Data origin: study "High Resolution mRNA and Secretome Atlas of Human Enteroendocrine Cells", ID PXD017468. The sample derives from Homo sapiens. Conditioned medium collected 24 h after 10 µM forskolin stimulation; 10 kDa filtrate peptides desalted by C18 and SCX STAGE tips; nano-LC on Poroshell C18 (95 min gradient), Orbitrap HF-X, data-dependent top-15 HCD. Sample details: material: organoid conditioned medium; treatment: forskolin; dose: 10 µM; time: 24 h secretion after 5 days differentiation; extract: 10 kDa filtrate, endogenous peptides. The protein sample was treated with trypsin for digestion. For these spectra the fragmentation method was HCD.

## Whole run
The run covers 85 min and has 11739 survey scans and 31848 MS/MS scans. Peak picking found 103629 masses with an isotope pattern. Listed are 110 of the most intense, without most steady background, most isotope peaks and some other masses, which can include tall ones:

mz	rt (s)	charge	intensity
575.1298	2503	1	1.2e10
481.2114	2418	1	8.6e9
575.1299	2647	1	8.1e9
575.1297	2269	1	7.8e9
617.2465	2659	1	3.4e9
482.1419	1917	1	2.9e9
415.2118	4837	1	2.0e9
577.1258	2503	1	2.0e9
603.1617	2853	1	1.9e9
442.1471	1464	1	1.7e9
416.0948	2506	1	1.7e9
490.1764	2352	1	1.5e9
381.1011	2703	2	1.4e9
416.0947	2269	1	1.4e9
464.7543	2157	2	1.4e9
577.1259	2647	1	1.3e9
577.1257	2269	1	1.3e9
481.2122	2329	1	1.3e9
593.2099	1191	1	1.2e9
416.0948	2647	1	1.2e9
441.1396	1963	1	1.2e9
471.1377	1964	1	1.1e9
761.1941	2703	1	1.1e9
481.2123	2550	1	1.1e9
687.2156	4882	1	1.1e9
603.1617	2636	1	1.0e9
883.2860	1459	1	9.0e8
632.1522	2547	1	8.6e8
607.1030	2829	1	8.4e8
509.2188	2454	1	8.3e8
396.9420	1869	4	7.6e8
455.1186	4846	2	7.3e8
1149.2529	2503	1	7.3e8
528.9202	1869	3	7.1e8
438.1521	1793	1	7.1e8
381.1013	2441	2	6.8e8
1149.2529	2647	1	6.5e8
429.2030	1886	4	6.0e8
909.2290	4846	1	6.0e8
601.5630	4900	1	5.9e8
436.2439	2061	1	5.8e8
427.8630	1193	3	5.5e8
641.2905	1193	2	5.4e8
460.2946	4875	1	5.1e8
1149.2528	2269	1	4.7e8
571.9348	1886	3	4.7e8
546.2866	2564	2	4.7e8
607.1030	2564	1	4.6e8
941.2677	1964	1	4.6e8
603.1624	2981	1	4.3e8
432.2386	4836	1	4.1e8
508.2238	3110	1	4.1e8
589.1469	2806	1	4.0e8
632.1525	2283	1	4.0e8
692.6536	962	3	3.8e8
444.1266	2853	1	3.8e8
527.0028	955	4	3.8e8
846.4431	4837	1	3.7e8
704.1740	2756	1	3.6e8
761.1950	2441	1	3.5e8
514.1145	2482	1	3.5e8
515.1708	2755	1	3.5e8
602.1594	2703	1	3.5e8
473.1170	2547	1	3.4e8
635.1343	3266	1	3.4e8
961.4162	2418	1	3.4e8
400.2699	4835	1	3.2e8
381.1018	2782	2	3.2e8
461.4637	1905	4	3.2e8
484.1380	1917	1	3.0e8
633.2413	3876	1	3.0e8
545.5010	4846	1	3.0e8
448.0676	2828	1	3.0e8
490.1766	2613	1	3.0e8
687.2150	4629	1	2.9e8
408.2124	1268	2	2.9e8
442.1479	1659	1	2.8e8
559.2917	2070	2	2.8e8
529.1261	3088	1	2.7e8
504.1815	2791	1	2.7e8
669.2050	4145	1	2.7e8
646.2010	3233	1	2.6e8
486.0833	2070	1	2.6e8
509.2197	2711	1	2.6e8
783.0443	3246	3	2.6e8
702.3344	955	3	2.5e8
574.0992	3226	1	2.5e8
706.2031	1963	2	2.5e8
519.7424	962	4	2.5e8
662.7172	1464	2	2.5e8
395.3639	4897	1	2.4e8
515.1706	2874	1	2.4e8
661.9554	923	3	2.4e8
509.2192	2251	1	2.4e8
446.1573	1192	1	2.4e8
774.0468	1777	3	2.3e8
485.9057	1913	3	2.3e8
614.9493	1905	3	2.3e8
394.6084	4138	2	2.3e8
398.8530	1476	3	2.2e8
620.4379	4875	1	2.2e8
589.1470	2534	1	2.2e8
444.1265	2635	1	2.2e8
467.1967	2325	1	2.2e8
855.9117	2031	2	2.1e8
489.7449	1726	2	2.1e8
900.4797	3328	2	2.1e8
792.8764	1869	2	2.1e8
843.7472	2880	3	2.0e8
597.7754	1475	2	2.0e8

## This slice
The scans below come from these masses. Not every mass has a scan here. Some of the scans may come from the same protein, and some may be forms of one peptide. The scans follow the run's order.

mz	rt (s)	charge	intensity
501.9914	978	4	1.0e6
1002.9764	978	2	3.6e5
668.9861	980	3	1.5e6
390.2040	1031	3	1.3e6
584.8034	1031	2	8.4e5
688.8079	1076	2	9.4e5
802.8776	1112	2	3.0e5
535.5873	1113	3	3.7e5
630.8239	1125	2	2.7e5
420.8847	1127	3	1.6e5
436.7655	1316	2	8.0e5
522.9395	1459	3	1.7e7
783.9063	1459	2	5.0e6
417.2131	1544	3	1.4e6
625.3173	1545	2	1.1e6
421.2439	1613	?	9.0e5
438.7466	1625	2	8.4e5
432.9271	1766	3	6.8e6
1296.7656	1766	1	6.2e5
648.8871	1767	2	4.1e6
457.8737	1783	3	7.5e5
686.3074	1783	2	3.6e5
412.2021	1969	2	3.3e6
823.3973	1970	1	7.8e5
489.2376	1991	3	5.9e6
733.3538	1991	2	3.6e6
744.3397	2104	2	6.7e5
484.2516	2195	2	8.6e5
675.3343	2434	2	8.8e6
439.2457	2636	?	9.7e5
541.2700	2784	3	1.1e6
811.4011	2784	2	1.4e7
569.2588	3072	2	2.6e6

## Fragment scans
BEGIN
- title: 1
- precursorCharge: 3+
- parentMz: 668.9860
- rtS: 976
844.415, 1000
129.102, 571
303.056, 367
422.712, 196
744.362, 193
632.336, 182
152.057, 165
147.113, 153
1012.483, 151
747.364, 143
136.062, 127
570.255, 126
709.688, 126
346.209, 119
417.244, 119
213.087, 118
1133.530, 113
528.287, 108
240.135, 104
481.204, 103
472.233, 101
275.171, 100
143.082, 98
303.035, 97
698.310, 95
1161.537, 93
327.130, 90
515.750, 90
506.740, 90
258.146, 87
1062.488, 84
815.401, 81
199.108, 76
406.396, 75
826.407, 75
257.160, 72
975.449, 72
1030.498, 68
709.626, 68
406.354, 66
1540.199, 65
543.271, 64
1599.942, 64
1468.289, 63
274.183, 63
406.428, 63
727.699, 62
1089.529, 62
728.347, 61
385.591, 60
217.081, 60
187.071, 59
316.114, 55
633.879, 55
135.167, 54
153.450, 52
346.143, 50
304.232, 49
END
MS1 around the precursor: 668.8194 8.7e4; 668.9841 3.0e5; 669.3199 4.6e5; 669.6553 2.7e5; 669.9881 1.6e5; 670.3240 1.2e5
Interpretation: KERNTDQASMPDNTAAQK
Est. probability: 0.99
Protein: Myosin-9 (MYH9, P35579) (or a close relative)
Fragment assignments: 147.113 is y1, 275.171 is y2, 346.209 is y3, 417.244 is y4, 632.336 is y6, 747.364 is y7, 844.415 is y8, 422.712 is y8++, 975.449 is y9, 1062.488 is y10, 1133.530 is y11, 258.146 is b2, 528.287 is b4, 744.362 is b6, 472.233 is b8++, 1030.498 is b9, 515.750 is b9++, 1161.537 is b10, 129.102 is y1-H2O, 257.160 is y2-H2O, 826.407 is y8-H2O, 240.135 is b2-H2O, 1012.483 is b9-H2O, 506.740 is b9-H2O++, 143.082 is AA internal, 213.087 is PD internal, 217.081 is TD internal, 327.130 is PDN internal, 570.255 is PDNTAA internal

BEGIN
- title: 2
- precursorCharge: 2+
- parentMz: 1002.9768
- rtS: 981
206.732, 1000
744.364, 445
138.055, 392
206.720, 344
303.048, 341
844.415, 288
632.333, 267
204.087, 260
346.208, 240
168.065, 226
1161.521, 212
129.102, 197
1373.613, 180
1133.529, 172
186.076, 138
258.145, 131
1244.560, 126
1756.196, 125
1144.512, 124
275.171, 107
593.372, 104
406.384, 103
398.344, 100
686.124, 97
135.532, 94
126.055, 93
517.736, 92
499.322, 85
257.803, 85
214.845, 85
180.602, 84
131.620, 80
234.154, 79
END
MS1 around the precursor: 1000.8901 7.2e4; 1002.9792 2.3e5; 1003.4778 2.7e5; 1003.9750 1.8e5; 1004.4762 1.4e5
The same neutral mass as scan 1, in a different charge state and at about the same time. The peaks in common include that scan's b2, b6, b10, y2, y3, y6, y8 and y11.
Interpretation: KERNTDQASMPDNTAAQK
Est. probability: 0.90
Protein: Myosin-9 (MYH9, P35579) (or a close relative)
Fragment assignments: 275.171 is y2, 346.208 is y3, 632.333 is y6, 844.415 is y8, 1133.529 is y11, 258.145 is b2, 744.364 is b6, 1161.521 is b10, 1373.613 is b12, 129.102 is y1-H2O, 1244.560 is y12-NH3, 1144.512 is b10-NH3

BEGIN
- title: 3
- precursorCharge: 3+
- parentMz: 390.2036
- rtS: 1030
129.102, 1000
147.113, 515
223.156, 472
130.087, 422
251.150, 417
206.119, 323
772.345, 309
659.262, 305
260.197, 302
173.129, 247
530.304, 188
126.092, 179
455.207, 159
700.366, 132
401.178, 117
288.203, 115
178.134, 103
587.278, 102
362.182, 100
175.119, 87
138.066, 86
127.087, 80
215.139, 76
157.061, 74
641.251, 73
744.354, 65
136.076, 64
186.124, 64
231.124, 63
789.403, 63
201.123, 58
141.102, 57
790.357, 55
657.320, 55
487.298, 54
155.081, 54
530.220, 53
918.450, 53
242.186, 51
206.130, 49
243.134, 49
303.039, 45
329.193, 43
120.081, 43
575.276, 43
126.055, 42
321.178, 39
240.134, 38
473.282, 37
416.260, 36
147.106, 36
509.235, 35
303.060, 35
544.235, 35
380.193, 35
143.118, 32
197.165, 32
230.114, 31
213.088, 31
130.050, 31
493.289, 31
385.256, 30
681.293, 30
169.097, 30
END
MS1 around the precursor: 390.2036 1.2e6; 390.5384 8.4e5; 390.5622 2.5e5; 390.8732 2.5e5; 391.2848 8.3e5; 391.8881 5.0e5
Interpretation: HLEEERDLK
Est. probability: 0.98
Protein: Myosin-9 (MYH9, P35579) (or a close relative)
Fragment assignments: 147.113 is y1, 260.197 is y2, 789.403 is y6, 918.450 is y7, 251.150 is b2, 380.193 is b3, 509.235 is b4, 455.207 is b7++, 129.102 is y1-H2O, 130.087 is y1-NH3, 242.186 is y2-H2O, 362.182 is b3-H2O, 223.156 is a2, 401.178 is ERD internal, 530.220 is EERD internal, 544.235 is EEER internal

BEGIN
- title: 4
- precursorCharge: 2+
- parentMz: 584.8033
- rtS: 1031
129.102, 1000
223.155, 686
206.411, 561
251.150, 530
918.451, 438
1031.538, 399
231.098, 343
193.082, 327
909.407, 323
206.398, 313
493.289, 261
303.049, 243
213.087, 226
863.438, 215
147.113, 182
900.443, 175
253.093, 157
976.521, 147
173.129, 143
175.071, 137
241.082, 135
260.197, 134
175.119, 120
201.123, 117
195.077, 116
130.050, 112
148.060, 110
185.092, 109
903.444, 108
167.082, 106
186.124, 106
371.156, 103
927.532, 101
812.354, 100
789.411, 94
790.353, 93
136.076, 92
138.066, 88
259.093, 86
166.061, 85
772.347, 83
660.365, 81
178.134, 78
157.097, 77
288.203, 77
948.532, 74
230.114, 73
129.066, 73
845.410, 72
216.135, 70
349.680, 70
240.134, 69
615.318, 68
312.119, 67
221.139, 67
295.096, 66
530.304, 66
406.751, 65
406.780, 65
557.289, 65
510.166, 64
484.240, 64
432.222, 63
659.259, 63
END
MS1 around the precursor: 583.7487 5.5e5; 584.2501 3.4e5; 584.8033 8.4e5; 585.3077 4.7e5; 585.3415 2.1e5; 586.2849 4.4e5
The same neutral mass as scan 3, in a different charge state and at about the same time. Recurring here: that scan's b2, y1, y2, y6 and y7.
Interpretation: HLEEERDLK
Est. probability: 0.99
Protein: Myosin-9 (MYH9, P35579) (or a close relative)
Fragment assignments: 147.113 is y1, 260.197 is y2, 660.365 is y5, 789.411 is y6, 918.451 is y7, 1031.538 is y8, 251.150 is b2, 909.407 is b7, 129.102 is y1-H2O, 900.443 is y7-H2O, 223.155 is a2

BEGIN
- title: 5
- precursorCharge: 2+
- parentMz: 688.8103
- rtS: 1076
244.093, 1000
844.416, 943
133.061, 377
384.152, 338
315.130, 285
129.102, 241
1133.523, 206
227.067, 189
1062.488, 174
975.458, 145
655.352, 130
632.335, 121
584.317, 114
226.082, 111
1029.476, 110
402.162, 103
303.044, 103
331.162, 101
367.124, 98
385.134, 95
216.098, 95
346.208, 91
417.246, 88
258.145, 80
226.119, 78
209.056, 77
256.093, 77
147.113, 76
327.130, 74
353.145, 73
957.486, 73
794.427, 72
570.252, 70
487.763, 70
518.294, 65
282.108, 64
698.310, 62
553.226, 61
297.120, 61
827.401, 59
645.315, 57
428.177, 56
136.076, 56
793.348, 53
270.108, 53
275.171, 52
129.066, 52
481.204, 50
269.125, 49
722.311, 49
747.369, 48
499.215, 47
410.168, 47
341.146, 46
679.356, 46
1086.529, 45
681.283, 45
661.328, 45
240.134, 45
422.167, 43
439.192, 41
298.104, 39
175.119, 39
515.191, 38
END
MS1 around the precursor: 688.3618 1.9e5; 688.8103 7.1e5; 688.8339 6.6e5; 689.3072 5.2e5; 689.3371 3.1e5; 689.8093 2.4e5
Compared with scan 1, this peptide measures about 628.33 Da lighter. Shared peaks include that scan's y3, y4, y6, y7, y8, y9, y10 and y11. Moved by the same mass: that scan's b9 to 402.162 (b4 here).
Interpretation: DQASMPDNTAAQK
Est. probability: 0.99
Protein: Myosin-9 (MYH9, P35579) (or a close relative)
Fragment assignments: 147.113 is y1, 275.171 is y2, 346.208 is y3, 417.246 is y4, 518.294 is y5, 632.335 is y6, 747.369 is y7, 844.416 is y8, 975.458 is y9, 1062.488 is y10, 1133.523 is y11, 244.093 is b2, 315.130 is b3, 402.162 is b4, 129.102 is y1-H2O, 258.145 is y2-NH3, 226.082 is b2-H2O, 227.067 is b2-NH3, 297.120 is b3-H2O, 298.104 is b3-NH3, 384.152 is b4-H2O, 385.134 is b4-NH3, 515.191 is b5-H2O, 216.098 is a2, 327.130 is PDN internal, 428.177 is PDNT internal, 499.215 is PDNTA internal, 570.252 is PDNTAA internal

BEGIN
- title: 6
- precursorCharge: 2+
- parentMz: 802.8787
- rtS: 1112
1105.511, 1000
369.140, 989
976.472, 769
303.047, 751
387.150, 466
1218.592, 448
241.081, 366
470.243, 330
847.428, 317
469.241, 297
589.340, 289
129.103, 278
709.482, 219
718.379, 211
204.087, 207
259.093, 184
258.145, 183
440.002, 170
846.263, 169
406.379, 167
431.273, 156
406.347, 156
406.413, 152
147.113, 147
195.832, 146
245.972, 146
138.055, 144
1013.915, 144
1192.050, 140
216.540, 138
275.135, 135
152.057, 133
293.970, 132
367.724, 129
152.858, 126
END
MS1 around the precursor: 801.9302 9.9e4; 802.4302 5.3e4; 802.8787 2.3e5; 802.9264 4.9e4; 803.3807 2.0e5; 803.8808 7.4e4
Interpretation: EEQLEEEESARQK
Est. probability: 0.99
Protein: Myosin-9 (MYH9, P35579)
Fragment assignments: 147.113 is y1, 431.273 is y3, 589.340 is y5, 718.379 is y6, 847.428 is y7, 976.472 is y8, 1105.511 is y9, 1218.592 is y10, 259.093 is b2, 387.150 is b3, 129.103 is y1-H2O, 258.145 is y2-NH3, 241.081 is b2-H2O, 369.140 is b3-H2O

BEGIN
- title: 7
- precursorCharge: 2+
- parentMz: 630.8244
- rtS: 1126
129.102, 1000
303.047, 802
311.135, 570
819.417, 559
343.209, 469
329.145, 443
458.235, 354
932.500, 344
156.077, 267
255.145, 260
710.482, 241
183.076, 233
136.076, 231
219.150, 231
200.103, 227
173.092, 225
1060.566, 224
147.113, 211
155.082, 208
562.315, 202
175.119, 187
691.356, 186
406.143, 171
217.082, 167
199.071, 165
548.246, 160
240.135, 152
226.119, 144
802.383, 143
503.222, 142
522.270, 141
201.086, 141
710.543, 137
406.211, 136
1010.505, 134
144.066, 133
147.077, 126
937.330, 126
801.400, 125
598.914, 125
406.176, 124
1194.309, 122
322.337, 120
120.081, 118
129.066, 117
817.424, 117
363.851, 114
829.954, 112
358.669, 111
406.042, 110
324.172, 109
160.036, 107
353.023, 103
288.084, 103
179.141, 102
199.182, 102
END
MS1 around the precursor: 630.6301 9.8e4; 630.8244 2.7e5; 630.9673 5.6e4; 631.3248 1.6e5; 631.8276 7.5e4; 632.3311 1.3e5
Interpretation: EAQIQEMRQK
Est. probability: 0.99
Protein: Myosin-9 (MYH9, P35579)
Fragment assignments: 147.113 is y1, 562.315 is y4, 691.356 is y5, 819.417 is y6, 932.500 is y7, 1060.566 is y8, 201.086 is b2, 329.145 is b3, 129.102 is y1-H2O, 801.400 is y6-H2O, 802.383 is y6-NH3, 522.270 is y8-NH3++, 183.076 is b2-H2O, 311.135 is b3-H2O, 173.092 is a2

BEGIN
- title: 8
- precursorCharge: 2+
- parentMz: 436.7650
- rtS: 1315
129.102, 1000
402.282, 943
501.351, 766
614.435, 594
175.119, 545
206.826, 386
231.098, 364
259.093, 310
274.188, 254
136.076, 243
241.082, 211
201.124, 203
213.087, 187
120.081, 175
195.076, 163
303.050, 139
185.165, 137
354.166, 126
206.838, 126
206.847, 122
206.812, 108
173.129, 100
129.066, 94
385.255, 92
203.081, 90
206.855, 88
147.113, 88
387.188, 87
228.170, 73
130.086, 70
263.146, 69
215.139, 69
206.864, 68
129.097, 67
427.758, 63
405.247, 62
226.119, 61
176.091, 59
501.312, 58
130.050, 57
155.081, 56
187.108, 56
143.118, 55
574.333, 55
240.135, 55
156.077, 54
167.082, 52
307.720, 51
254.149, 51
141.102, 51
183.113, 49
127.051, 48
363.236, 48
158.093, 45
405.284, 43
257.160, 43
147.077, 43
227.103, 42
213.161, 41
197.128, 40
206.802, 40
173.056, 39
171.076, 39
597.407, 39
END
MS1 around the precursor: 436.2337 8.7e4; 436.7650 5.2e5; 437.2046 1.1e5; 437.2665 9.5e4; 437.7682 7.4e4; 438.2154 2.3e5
Interpretation: EELVKVR
Est. probability: 0.99
Protein: Myosin-9 (MYH9, P35579)
Fragment assignments: 175.119 is y1, 274.188 is y2, 402.282 is y3, 501.351 is y4, 614.435 is y5, 307.720 is y5++, 259.093 is b2, 158.093 is y1-NH3, 257.160 is y2-NH3, 385.255 is y3-NH3, 597.407 is y5-NH3, 363.236 is y6-H2O++, 241.082 is b2-H2O, 354.166 is b3-H2O, 231.098 is a2, 427.758 is p-H2O++, 185.165 is LV-CO internal, 213.161 is LV internal, 228.170 is VK internal

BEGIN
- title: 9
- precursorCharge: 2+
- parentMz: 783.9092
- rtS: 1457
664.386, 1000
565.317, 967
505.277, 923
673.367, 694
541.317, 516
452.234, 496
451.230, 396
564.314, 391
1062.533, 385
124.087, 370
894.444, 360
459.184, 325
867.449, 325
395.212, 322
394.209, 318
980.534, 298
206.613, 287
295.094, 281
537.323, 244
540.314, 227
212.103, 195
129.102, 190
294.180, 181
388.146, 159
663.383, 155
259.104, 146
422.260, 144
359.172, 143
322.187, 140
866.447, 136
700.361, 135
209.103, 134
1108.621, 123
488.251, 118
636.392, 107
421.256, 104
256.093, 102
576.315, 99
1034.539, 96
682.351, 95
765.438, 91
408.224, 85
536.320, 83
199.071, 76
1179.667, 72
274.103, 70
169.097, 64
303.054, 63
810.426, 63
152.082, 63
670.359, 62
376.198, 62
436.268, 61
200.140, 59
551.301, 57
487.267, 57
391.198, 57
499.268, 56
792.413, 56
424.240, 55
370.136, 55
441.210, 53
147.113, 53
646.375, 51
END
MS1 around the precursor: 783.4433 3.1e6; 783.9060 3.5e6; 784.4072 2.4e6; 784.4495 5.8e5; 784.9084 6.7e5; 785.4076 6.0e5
Interpretation: (ac)-SSGNAKIGHPAPNFK
Est. probability: 0.99
Protein: Peroxiredoxin-1 (PRDX1, Q06830)
Fragment assignments: 147.113 is y1, 294.180 is y2, 408.224 is y3, 505.277 is y4, 576.315 is y5, 673.367 is y6, 810.426 is y7, 867.449 is y8, 980.534 is y9, 1108.621 is y10, 1179.667 is y11, 274.103 is b3, 388.146 is b4, 459.184 is b5, 700.361 is b7, 894.444 is b9, 1062.533 is b11, 129.102 is y1-H2O, 391.198 is y3-NH3, 487.267 is y4-H2O, 488.251 is y4-NH3, 199.071 is b2-H2O, 256.093 is b3-H2O, 370.136 is b4-H2O, 682.351 is b7-H2O, 866.447 is a9, 1034.539 is a11, 259.104 is SGN internal, 359.172 is PNF internal, 436.268 is KIGH internal

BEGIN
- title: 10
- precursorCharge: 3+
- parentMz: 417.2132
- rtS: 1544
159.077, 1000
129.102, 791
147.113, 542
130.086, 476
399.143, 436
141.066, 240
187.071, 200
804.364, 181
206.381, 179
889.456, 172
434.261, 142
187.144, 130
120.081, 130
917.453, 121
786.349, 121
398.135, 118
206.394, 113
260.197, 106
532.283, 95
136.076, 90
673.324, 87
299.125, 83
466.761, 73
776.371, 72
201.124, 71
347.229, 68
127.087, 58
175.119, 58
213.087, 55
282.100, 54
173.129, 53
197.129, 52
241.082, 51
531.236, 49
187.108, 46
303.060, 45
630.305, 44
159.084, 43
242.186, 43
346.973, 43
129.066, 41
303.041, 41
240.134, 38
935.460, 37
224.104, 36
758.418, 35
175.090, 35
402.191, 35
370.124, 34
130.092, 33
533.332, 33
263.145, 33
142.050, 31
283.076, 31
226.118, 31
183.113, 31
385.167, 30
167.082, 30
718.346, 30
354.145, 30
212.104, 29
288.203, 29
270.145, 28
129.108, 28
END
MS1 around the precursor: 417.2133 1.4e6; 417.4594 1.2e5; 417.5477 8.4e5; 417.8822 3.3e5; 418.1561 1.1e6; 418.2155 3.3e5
Interpretation: DAMNREVSSLK
Est. probability: 0.99
Protein: Myosin-9 (MYH9, P35579)
Fragment assignments: 147.113 is y1, 260.197 is y2, 347.229 is y3, 434.261 is y4, 533.332 is y5, 466.761 is y8++, 532.283 is y9++, 187.071 is b2, 129.102 is y1-H2O, 130.086 is y1-NH3, 242.186 is y2-H2O, 159.077 is a2, 402.191 is MNR internal, 531.236 is MNRE internal

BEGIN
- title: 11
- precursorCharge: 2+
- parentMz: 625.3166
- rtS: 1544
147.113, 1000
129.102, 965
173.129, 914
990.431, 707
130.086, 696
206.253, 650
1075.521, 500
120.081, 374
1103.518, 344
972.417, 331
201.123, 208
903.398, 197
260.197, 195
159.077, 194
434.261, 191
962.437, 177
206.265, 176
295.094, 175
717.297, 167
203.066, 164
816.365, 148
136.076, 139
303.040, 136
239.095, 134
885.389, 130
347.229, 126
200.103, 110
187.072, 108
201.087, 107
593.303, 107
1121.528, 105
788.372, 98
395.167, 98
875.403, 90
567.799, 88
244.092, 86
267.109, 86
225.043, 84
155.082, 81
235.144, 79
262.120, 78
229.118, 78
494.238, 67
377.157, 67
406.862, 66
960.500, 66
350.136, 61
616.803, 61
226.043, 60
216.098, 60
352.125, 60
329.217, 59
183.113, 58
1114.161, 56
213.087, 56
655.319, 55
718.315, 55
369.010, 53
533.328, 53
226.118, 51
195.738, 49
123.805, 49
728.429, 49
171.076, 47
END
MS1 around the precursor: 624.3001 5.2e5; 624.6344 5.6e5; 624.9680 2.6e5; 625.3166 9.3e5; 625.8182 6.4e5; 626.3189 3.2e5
Same neutral mass as scan 10, in a different charge state and at about the same time. Shared peaks include scan 10's b2, y1, y2, y3, y4 and y5.
Interpretation: DAMNREVSSLK
Est. probability: 0.99
Protein: Myosin-9 (MYH9, P35579)
Fragment assignments: 147.113 is y1, 260.197 is y2, 347.229 is y3, 434.261 is y4, 533.328 is y5, 567.799 is y10++, 187.072 is b2, 717.297 is b6, 816.365 is b7, 903.398 is b8, 990.431 is b9, 1103.518 is b10, 129.102 is y1-H2O, 130.086 is y1-NH3, 329.217 is y3-H2O, 885.389 is b8-H2O, 972.417 is b9-H2O, 159.077 is a2, 788.372 is a7, 875.403 is a8, 962.437 is a9, 1075.521 is a10, 616.803 is p-NH3++, 173.129 is SL-CO internal, 183.113 is SL-H2O internal, 201.123 is SL internal, 229.118 is EV internal

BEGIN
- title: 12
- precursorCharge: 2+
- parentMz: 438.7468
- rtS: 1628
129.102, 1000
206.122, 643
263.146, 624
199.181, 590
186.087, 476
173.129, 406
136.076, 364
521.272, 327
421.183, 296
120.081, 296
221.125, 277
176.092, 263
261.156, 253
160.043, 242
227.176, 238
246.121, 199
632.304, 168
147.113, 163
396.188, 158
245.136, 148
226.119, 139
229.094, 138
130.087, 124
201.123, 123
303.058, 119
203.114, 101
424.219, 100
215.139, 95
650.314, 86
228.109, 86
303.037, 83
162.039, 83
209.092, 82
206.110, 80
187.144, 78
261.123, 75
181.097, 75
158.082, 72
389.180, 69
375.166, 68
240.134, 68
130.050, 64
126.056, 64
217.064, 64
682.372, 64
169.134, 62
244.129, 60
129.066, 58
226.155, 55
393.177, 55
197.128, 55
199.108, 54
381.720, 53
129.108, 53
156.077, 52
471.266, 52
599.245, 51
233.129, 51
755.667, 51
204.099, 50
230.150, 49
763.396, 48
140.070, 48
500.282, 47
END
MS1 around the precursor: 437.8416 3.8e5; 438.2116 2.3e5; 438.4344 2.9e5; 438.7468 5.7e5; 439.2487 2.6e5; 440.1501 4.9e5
Interpretation: LLEPYNK
Est. probability: 0.99
Protein: Myosin-9 (MYH9, P35579)
Fragment assignments: 147.113 is y1, 261.156 is y2, 424.219 is y3, 521.272 is y4, 650.314 is y5, 763.396 is y6, 227.176 is b2, 129.102 is y1-H2O, 130.087 is y1-NH3, 244.129 is y2-NH3, 632.304 is y5-H2O, 199.181 is a2, 375.166 is PYN internal, 136.076 is immonium Y

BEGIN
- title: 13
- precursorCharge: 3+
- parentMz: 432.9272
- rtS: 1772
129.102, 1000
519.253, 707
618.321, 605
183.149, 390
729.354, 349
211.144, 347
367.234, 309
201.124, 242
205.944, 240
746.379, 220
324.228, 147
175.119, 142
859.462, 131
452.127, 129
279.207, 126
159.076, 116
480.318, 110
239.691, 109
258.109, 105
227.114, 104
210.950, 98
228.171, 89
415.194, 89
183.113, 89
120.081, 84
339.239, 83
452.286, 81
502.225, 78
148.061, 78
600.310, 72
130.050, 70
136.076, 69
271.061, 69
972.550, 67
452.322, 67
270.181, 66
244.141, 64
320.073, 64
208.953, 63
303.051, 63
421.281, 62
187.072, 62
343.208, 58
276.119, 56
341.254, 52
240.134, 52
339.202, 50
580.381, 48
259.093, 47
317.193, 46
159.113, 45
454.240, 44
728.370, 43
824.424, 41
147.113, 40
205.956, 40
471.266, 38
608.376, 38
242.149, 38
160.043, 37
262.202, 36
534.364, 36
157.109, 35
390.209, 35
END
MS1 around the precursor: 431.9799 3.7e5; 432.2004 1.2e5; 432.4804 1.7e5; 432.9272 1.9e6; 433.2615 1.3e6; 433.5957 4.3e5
Interpretation: VKPLLQVSRQE
Est. probability: 0.98
Protein: Myosin-9 (MYH9, P35579)
Fragment assignments: 148.061 is y1, 276.119 is y2, 519.253 is y4, 618.321 is y5, 746.379 is y6, 859.462 is y7, 972.550 is y8, 228.171 is b2, 130.050 is y1-H2O, 258.109 is y2-H2O, 259.093 is y2-NH3, 415.194 is y3-NH3, 502.225 is y4-NH3, 600.310 is y5-H2O, 728.370 is y6-H2O, 729.354 is y6-NH3, 211.144 is b2-NH3, 421.281 is b4-NH3, 534.364 is b5-NH3, 324.228 is PLL internal, 339.239 is KPL internal, 343.208 is VSR internal, 452.286 is PLLQ internal, 452.322 is KPLL internal, 471.266 is QVSR internal

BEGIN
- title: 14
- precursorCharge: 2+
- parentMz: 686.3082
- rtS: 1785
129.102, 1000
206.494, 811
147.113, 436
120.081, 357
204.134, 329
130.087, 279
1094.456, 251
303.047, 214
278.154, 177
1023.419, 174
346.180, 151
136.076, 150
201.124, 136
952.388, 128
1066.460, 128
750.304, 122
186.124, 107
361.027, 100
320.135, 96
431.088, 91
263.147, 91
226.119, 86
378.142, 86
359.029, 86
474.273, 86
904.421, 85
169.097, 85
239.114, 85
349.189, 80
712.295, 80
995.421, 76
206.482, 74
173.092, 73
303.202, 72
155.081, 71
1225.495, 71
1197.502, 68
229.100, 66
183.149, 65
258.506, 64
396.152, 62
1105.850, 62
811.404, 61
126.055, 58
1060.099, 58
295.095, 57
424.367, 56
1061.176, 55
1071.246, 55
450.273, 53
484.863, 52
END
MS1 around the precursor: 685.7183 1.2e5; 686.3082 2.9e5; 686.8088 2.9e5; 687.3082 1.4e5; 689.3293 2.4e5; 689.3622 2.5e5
Interpretation: AERYDDMAAAMK
Est. probability: 0.90
Protein: 14-3-3 protein gamma (YWHAG, P61981) (or a close relative)
Fragment assignments: 147.113 is y1, 278.154 is y2, 349.189 is y3, 750.304 is b6, 952.388 is b8, 1023.419 is b9, 1094.456 is b10, 1225.495 is b11, 129.102 is y1-H2O, 130.087 is y1-NH3, 173.092 is a2, 995.421 is a9, 1066.460 is a10, 1197.502 is a11, 136.076 is immonium Y

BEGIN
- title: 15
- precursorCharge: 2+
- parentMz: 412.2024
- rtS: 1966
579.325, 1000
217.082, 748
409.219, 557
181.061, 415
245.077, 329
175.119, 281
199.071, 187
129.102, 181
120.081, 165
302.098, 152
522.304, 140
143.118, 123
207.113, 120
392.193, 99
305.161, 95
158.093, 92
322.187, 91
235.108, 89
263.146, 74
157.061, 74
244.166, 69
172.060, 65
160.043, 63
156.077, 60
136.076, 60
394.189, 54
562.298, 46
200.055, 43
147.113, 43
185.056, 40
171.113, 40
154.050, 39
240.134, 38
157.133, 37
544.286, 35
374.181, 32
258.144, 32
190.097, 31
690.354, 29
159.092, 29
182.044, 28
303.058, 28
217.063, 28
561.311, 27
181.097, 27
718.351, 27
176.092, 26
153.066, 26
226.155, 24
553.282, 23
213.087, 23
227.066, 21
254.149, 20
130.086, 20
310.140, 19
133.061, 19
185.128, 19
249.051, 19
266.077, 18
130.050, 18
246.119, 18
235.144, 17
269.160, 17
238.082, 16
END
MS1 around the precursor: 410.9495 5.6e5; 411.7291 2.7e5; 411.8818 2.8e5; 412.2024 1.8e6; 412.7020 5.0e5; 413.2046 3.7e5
Interpretation: DEGISFR
Est. probability: 0.99
Protein: Peroxiredoxin-1 (PRDX1, Q06830)
Fragment assignments: 175.119 is y1, 322.187 is y2, 409.219 is y3, 522.304 is y4, 579.325 is y5, 245.077 is b2, 302.098 is b3, 158.093 is y1-NH3, 305.161 is y2-NH3, 392.193 is y3-NH3, 561.311 is y5-H2O, 562.298 is y5-NH3, 690.354 is y6-H2O, 227.066 is b2-H2O, 217.082 is a2, 143.118 is GI-CO internal, 171.113 is GI internal, 207.113 is SF-CO internal, 235.108 is SF internal, 240.134 is GIS-H2O internal, 258.144 is GIS internal, 120.081 is immonium F

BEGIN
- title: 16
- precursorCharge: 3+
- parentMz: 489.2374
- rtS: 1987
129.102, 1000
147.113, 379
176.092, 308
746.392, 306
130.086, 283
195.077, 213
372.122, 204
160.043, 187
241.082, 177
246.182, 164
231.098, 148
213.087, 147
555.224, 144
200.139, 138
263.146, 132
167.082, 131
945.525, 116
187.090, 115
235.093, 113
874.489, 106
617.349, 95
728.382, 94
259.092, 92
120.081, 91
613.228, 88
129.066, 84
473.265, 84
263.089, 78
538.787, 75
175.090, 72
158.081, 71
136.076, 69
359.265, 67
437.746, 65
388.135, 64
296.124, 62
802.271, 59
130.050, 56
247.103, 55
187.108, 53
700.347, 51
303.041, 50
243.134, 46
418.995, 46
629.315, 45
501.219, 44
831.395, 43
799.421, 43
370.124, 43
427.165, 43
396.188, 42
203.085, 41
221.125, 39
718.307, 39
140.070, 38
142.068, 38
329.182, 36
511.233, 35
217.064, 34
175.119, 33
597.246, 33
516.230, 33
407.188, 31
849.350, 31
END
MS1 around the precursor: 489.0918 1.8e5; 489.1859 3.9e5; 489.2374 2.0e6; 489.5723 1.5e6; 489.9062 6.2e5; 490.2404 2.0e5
Interpretation: EEMMAKEEELVK
Est. probability: 0.99
Protein: Myosin-9 (MYH9, P35579)
Fragment assignments: 147.113 is y1, 246.182 is y2, 359.265 is y3, 617.349 is y5, 746.392 is y6, 874.489 is y7, 437.746 is y7++, 945.525 is y8, 473.265 is y8++, 538.787 is y9++, 259.092 is b2, 849.350 is b7, 129.102 is y1-H2O, 130.086 is y1-NH3, 728.382 is y6-H2O, 241.082 is b2-H2O, 372.122 is b3-H2O, 231.098 is a2, 329.182 is AKE internal, 370.124 is EEE-H2O internal, 388.135 is EEE internal, 501.219 is EEEL internal, 516.230 is KEEE internal

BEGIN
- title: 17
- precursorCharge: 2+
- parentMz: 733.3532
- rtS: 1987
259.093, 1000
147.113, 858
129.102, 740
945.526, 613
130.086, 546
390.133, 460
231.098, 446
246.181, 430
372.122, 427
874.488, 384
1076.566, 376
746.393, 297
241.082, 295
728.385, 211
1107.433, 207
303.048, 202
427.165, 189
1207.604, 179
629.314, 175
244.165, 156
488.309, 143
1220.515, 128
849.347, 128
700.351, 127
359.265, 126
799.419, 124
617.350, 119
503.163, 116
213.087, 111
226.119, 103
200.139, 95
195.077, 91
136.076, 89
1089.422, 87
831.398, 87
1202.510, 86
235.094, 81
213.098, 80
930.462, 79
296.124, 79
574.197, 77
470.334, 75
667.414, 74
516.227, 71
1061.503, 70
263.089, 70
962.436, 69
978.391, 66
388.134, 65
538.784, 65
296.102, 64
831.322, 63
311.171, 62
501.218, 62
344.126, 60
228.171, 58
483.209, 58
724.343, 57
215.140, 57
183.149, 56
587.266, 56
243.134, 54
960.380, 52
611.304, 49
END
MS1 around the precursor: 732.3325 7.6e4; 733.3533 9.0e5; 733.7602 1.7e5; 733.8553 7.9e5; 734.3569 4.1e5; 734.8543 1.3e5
The same neutral mass as scan 16, at another charge and at about the same time. Recurring here: scan 16's y1, y2, y3, y5, y6, y7, y8 and y9++.
Interpretation: EEMMAKEEELVK
Est. probability: 0.99
Protein: Myosin-9 (MYH9, P35579)
Fragment assignments: 147.113 is y1, 246.181 is y2, 359.265 is y3, 488.309 is y4, 617.350 is y5, 746.393 is y6, 874.488 is y7, 945.526 is y8, 1076.566 is y9, 538.784 is y9++, 1207.604 is y10, 259.093 is b2, 390.133 is b3, 849.347 is b7, 978.391 is b8, 1107.433 is b9, 1220.515 is b10, 129.102 is y1-H2O, 130.086 is y1-NH3, 228.171 is y2-H2O, 728.385 is y6-H2O, 241.082 is b2-H2O, 372.122 is b3-H2O, 503.163 is b4-H2O, 574.197 is b5-H2O, 960.380 is b8-H2O, 1089.422 is b9-H2O, 1202.510 is b10-H2O, 231.098 is a2, 724.343 is p-H2O++, 200.139 is AK internal, 215.140 is EL-CO internal, 235.094 is MM-CO internal, 243.134 is EL internal, 263.089 is MM internal, 388.134 is EEE internal, 501.218 is EEEL internal, 516.227 is KEEE internal

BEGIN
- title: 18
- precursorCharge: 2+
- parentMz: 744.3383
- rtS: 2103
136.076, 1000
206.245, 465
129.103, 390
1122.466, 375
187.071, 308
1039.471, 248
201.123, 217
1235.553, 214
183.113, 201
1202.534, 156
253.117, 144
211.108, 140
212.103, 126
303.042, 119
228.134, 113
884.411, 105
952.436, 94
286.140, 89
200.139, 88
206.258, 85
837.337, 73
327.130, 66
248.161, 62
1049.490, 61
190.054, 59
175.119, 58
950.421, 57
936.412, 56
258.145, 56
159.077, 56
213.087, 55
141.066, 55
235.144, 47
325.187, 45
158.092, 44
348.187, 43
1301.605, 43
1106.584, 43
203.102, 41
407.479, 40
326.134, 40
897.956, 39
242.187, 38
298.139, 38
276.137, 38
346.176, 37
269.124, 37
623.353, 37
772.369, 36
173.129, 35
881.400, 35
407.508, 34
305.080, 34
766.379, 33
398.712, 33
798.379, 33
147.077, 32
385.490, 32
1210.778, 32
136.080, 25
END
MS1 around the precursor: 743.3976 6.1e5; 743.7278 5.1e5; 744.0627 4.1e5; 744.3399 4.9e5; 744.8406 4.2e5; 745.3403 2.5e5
Interpretation: GEVYSADREDLYA
Est. probability: 0.99
Protein: Pre-mRNA-processing-splicing factor 8 (PRPF8, Q6P2Q9)
Fragment assignments: 253.117 is y2, 766.379 is y6, 881.400 is y7, 952.436 is y8, 1039.471 is y9, 1202.534 is y10, 1301.605 is y11, 187.071 is b2, 286.140 is b3, 1122.466 is b10, 1235.553 is b11, 159.077 is a2, 258.145 is a3, 136.076 is immonium Y

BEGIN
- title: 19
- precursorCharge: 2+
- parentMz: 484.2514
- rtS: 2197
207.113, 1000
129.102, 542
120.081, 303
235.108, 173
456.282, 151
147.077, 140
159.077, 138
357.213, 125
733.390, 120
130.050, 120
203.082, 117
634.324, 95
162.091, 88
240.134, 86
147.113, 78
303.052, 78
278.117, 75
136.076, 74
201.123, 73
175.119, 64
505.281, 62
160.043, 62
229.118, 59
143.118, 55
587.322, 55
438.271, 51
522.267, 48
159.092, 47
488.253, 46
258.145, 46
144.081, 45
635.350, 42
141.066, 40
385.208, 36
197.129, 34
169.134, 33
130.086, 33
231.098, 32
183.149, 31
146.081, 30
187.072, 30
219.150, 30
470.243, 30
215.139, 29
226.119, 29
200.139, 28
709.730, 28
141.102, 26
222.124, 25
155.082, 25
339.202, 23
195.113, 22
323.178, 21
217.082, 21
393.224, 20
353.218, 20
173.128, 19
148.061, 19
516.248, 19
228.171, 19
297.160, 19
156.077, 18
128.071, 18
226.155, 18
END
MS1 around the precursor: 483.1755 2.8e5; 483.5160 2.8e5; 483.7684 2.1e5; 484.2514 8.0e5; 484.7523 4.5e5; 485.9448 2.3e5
Interpretation: SFVEKVMQ
Est. probability: 0.98
Protein: Myosin-9 (MYH9, P35579)
Fragment assignments: 147.077 is y1, 278.117 is y2, 505.281 is y4, 634.324 is y5, 733.390 is y6, 235.108 is b2, 130.050 is y1-NH3, 488.253 is y4-NH3, 207.113 is a2, 201.123 is VE-CO internal, 228.171 is KV internal, 229.118 is VE internal, 240.134 is EK-H2O internal, 258.145 is EK internal, 339.202 is VEK-H2O internal, 357.213 is VEK internal, 456.282 is VEKV internal, 120.081 is immonium F

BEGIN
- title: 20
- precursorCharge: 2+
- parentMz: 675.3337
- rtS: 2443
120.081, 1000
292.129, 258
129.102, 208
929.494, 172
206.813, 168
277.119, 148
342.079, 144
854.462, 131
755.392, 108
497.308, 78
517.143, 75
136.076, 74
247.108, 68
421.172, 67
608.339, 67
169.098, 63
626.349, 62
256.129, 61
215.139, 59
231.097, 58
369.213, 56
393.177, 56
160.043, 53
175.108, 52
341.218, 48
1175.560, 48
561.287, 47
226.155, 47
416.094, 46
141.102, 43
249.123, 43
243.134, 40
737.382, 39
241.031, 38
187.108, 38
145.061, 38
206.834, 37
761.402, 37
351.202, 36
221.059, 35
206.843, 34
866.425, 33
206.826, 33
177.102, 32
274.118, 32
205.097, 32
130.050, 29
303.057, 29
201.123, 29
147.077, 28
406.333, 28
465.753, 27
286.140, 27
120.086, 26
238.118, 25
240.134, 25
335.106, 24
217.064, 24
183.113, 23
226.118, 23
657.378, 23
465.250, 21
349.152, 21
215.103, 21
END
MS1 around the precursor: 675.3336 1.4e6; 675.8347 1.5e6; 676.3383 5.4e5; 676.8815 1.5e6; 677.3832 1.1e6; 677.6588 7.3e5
Interpretation: SGFEPASLKEEVG
Est. probability: 0.99
Protein: Myosin-9 (MYH9, P35579)
Fragment assignments: 175.108 is y2, 561.287 is y5, 761.402 is y7, 929.494 is y9, 465.250 is y9++, 145.061 is b2, 292.129 is b3, 421.172 is b4, 1175.560 is b11, 286.140 is y3-H2O, 274.118 is b3-H2O, 393.177 is a4, 238.118 is PAS-H2O internal, 256.129 is PAS internal, 369.213 is PASL internal, 497.308 is PASLK internal, 626.349 is PASLKE internal, 120.081 is immonium F

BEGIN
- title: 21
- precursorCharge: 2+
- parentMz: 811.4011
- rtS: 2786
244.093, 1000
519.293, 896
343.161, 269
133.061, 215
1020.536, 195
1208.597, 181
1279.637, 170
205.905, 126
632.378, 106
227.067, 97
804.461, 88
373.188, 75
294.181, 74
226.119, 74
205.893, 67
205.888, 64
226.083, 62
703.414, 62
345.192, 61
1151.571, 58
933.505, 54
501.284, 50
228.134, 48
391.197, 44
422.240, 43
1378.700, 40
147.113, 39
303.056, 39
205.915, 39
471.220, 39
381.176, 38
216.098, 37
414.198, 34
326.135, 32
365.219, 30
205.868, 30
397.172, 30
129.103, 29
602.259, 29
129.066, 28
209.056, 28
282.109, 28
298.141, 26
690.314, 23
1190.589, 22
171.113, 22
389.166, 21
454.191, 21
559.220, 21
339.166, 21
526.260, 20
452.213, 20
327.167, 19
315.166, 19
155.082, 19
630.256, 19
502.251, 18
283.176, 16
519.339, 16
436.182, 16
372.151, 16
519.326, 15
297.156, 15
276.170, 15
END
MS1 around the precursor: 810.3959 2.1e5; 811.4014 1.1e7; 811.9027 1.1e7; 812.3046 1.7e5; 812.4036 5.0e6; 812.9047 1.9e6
Interpretation: DQVAGMSETALPGAFK
Est. probability: 0.99
Protein: Myosin-9 (MYH9, P35579)
Fragment assignments: 147.113 is y1, 294.181 is y2, 365.219 is y3, 422.240 is y4, 519.293 is y5, 632.378 is y6, 703.414 is y7, 804.461 is y8, 933.505 is y9, 1020.536 is y10, 1151.571 is y11, 1208.597 is y12, 1279.637 is y13, 1378.700 is y14, 244.093 is b2, 343.161 is b3, 414.198 is b4, 471.220 is b5, 602.259 is b6, 129.103 is y1-H2O, 276.170 is y2-H2O, 1190.589 is y12-H2O, 226.083 is b2-H2O, 227.067 is b2-NH3, 326.135 is b3-NH3, 397.172 is b4-NH3, 454.191 is b5-NH3, 216.098 is a2, 315.166 is a3, 129.066 is AG internal, 155.082 is PG internal, 171.113 is VA internal, 226.119 is PGA internal, 228.134 is QV internal, 373.188 is PGAF internal, 389.166 is SETA internal

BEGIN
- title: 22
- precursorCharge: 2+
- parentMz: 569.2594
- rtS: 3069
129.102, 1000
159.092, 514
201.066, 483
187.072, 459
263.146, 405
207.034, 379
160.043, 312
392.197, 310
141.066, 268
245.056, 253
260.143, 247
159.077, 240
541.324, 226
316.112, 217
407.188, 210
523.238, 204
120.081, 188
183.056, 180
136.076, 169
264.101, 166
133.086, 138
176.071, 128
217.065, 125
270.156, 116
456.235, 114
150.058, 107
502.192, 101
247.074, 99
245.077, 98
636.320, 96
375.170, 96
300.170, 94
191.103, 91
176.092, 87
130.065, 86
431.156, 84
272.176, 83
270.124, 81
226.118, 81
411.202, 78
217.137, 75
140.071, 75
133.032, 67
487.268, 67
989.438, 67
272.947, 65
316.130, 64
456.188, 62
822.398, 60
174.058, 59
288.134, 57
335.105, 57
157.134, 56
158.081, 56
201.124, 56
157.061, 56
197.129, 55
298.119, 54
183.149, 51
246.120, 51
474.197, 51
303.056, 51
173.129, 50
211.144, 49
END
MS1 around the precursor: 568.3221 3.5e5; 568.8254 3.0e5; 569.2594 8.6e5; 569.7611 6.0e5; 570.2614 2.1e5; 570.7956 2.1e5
Interpretation: ADEWLMKNM
Est. probability: 0.99
Protein: Myosin-9 (MYH9, P35579) (or a close relative)
Fragment assignments: 150.058 is y1, 264.101 is y2, 392.197 is y3, 523.238 is y4, 636.320 is y5, 822.398 is y6, 187.072 is b2, 316.112 is b3, 502.192 is b4, 247.074 is y2-NH3, 375.170 is y3-NH3, 159.077 is a2, 474.197 is a4, 431.156 is DEW internal, 487.268 is LMKN internal, 159.092 is immonium W

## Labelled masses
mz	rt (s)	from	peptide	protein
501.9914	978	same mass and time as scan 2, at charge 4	KERNTDQASMPDNTAAQK	MYH9 (or a close relative)
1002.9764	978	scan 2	KERNTDQASMPDNTAAQK	MYH9 (or a close relative)
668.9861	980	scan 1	KERNTDQASMPDNTAAQK	MYH9 (or a close relative)
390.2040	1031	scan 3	HLEEERDLK	MYH9 (or a close relative)
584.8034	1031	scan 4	HLEEERDLK	MYH9 (or a close relative)
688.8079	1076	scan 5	DQASMPDNTAAQK	MYH9 (or a close relative)
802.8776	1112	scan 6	EEQLEEEESARQK	MYH9
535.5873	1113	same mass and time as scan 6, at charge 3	EEQLEEEESARQK	MYH9
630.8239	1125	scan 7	EAQIQEMRQK	MYH9
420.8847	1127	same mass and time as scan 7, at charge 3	EAQIQEMRQK	MYH9
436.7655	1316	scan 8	EELVKVR	MYH9
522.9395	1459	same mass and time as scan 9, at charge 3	(ac)-SSGNAKIGHPAPNFK	PRDX1
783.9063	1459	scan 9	(ac)-SSGNAKIGHPAPNFK	PRDX1
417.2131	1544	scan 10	DAMNREVSSLK	MYH9
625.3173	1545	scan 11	DAMNREVSSLK	MYH9
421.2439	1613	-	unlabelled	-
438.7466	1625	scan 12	LLEPYNK	MYH9
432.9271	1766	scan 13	VKPLLQVSRQE	MYH9
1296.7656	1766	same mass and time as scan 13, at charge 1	VKPLLQVSRQE	MYH9
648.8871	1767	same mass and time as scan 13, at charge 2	VKPLLQVSRQE	MYH9
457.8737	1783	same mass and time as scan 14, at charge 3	AERYDDMAAAMK	YWHAG (or a close relative)
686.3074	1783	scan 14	AERYDDMAAAMK	YWHAG (or a close relative)
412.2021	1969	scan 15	DEGISFR	PRDX1
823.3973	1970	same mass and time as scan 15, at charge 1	DEGISFR	PRDX1
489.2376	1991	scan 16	EEMMAKEEELVK	MYH9
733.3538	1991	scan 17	EEMMAKEEELVK	MYH9
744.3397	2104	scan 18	GEVYSADREDLYA	PRPF8
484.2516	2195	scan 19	SFVEKVMQ	MYH9
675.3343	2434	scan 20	SGFEPASLKEEVG	MYH9
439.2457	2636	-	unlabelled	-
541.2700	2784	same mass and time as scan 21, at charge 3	DQVAGMSETALPGAFK	MYH9
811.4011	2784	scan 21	DQVAGMSETALPGAFK	MYH9
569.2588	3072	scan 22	ADEWLMKNM	MYH9 (or a close relative)

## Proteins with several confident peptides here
- Scans 1, 2, 3, 4, 5, 6, 7, 8, 10, 11, 12, 13, 16, 17, 19, 20, 21 and 22: 14 peptides of Myosin-9 (MYH9, P35579). These scans cover residues 39-51, 293-299, 356-373, 541-548, 581-589, 622-637, 770-778, 834-858, 949-961, 1184-1193 and 1908-1918 of its 1960 residues. 4 of the peptides could also come from a close relative.
- Scans 9 and 15: 2 peptides of Peroxiredoxin-1 (PRDX1, Q06830). These scans cover residues 2-16 and 122-128 of its 199 residues.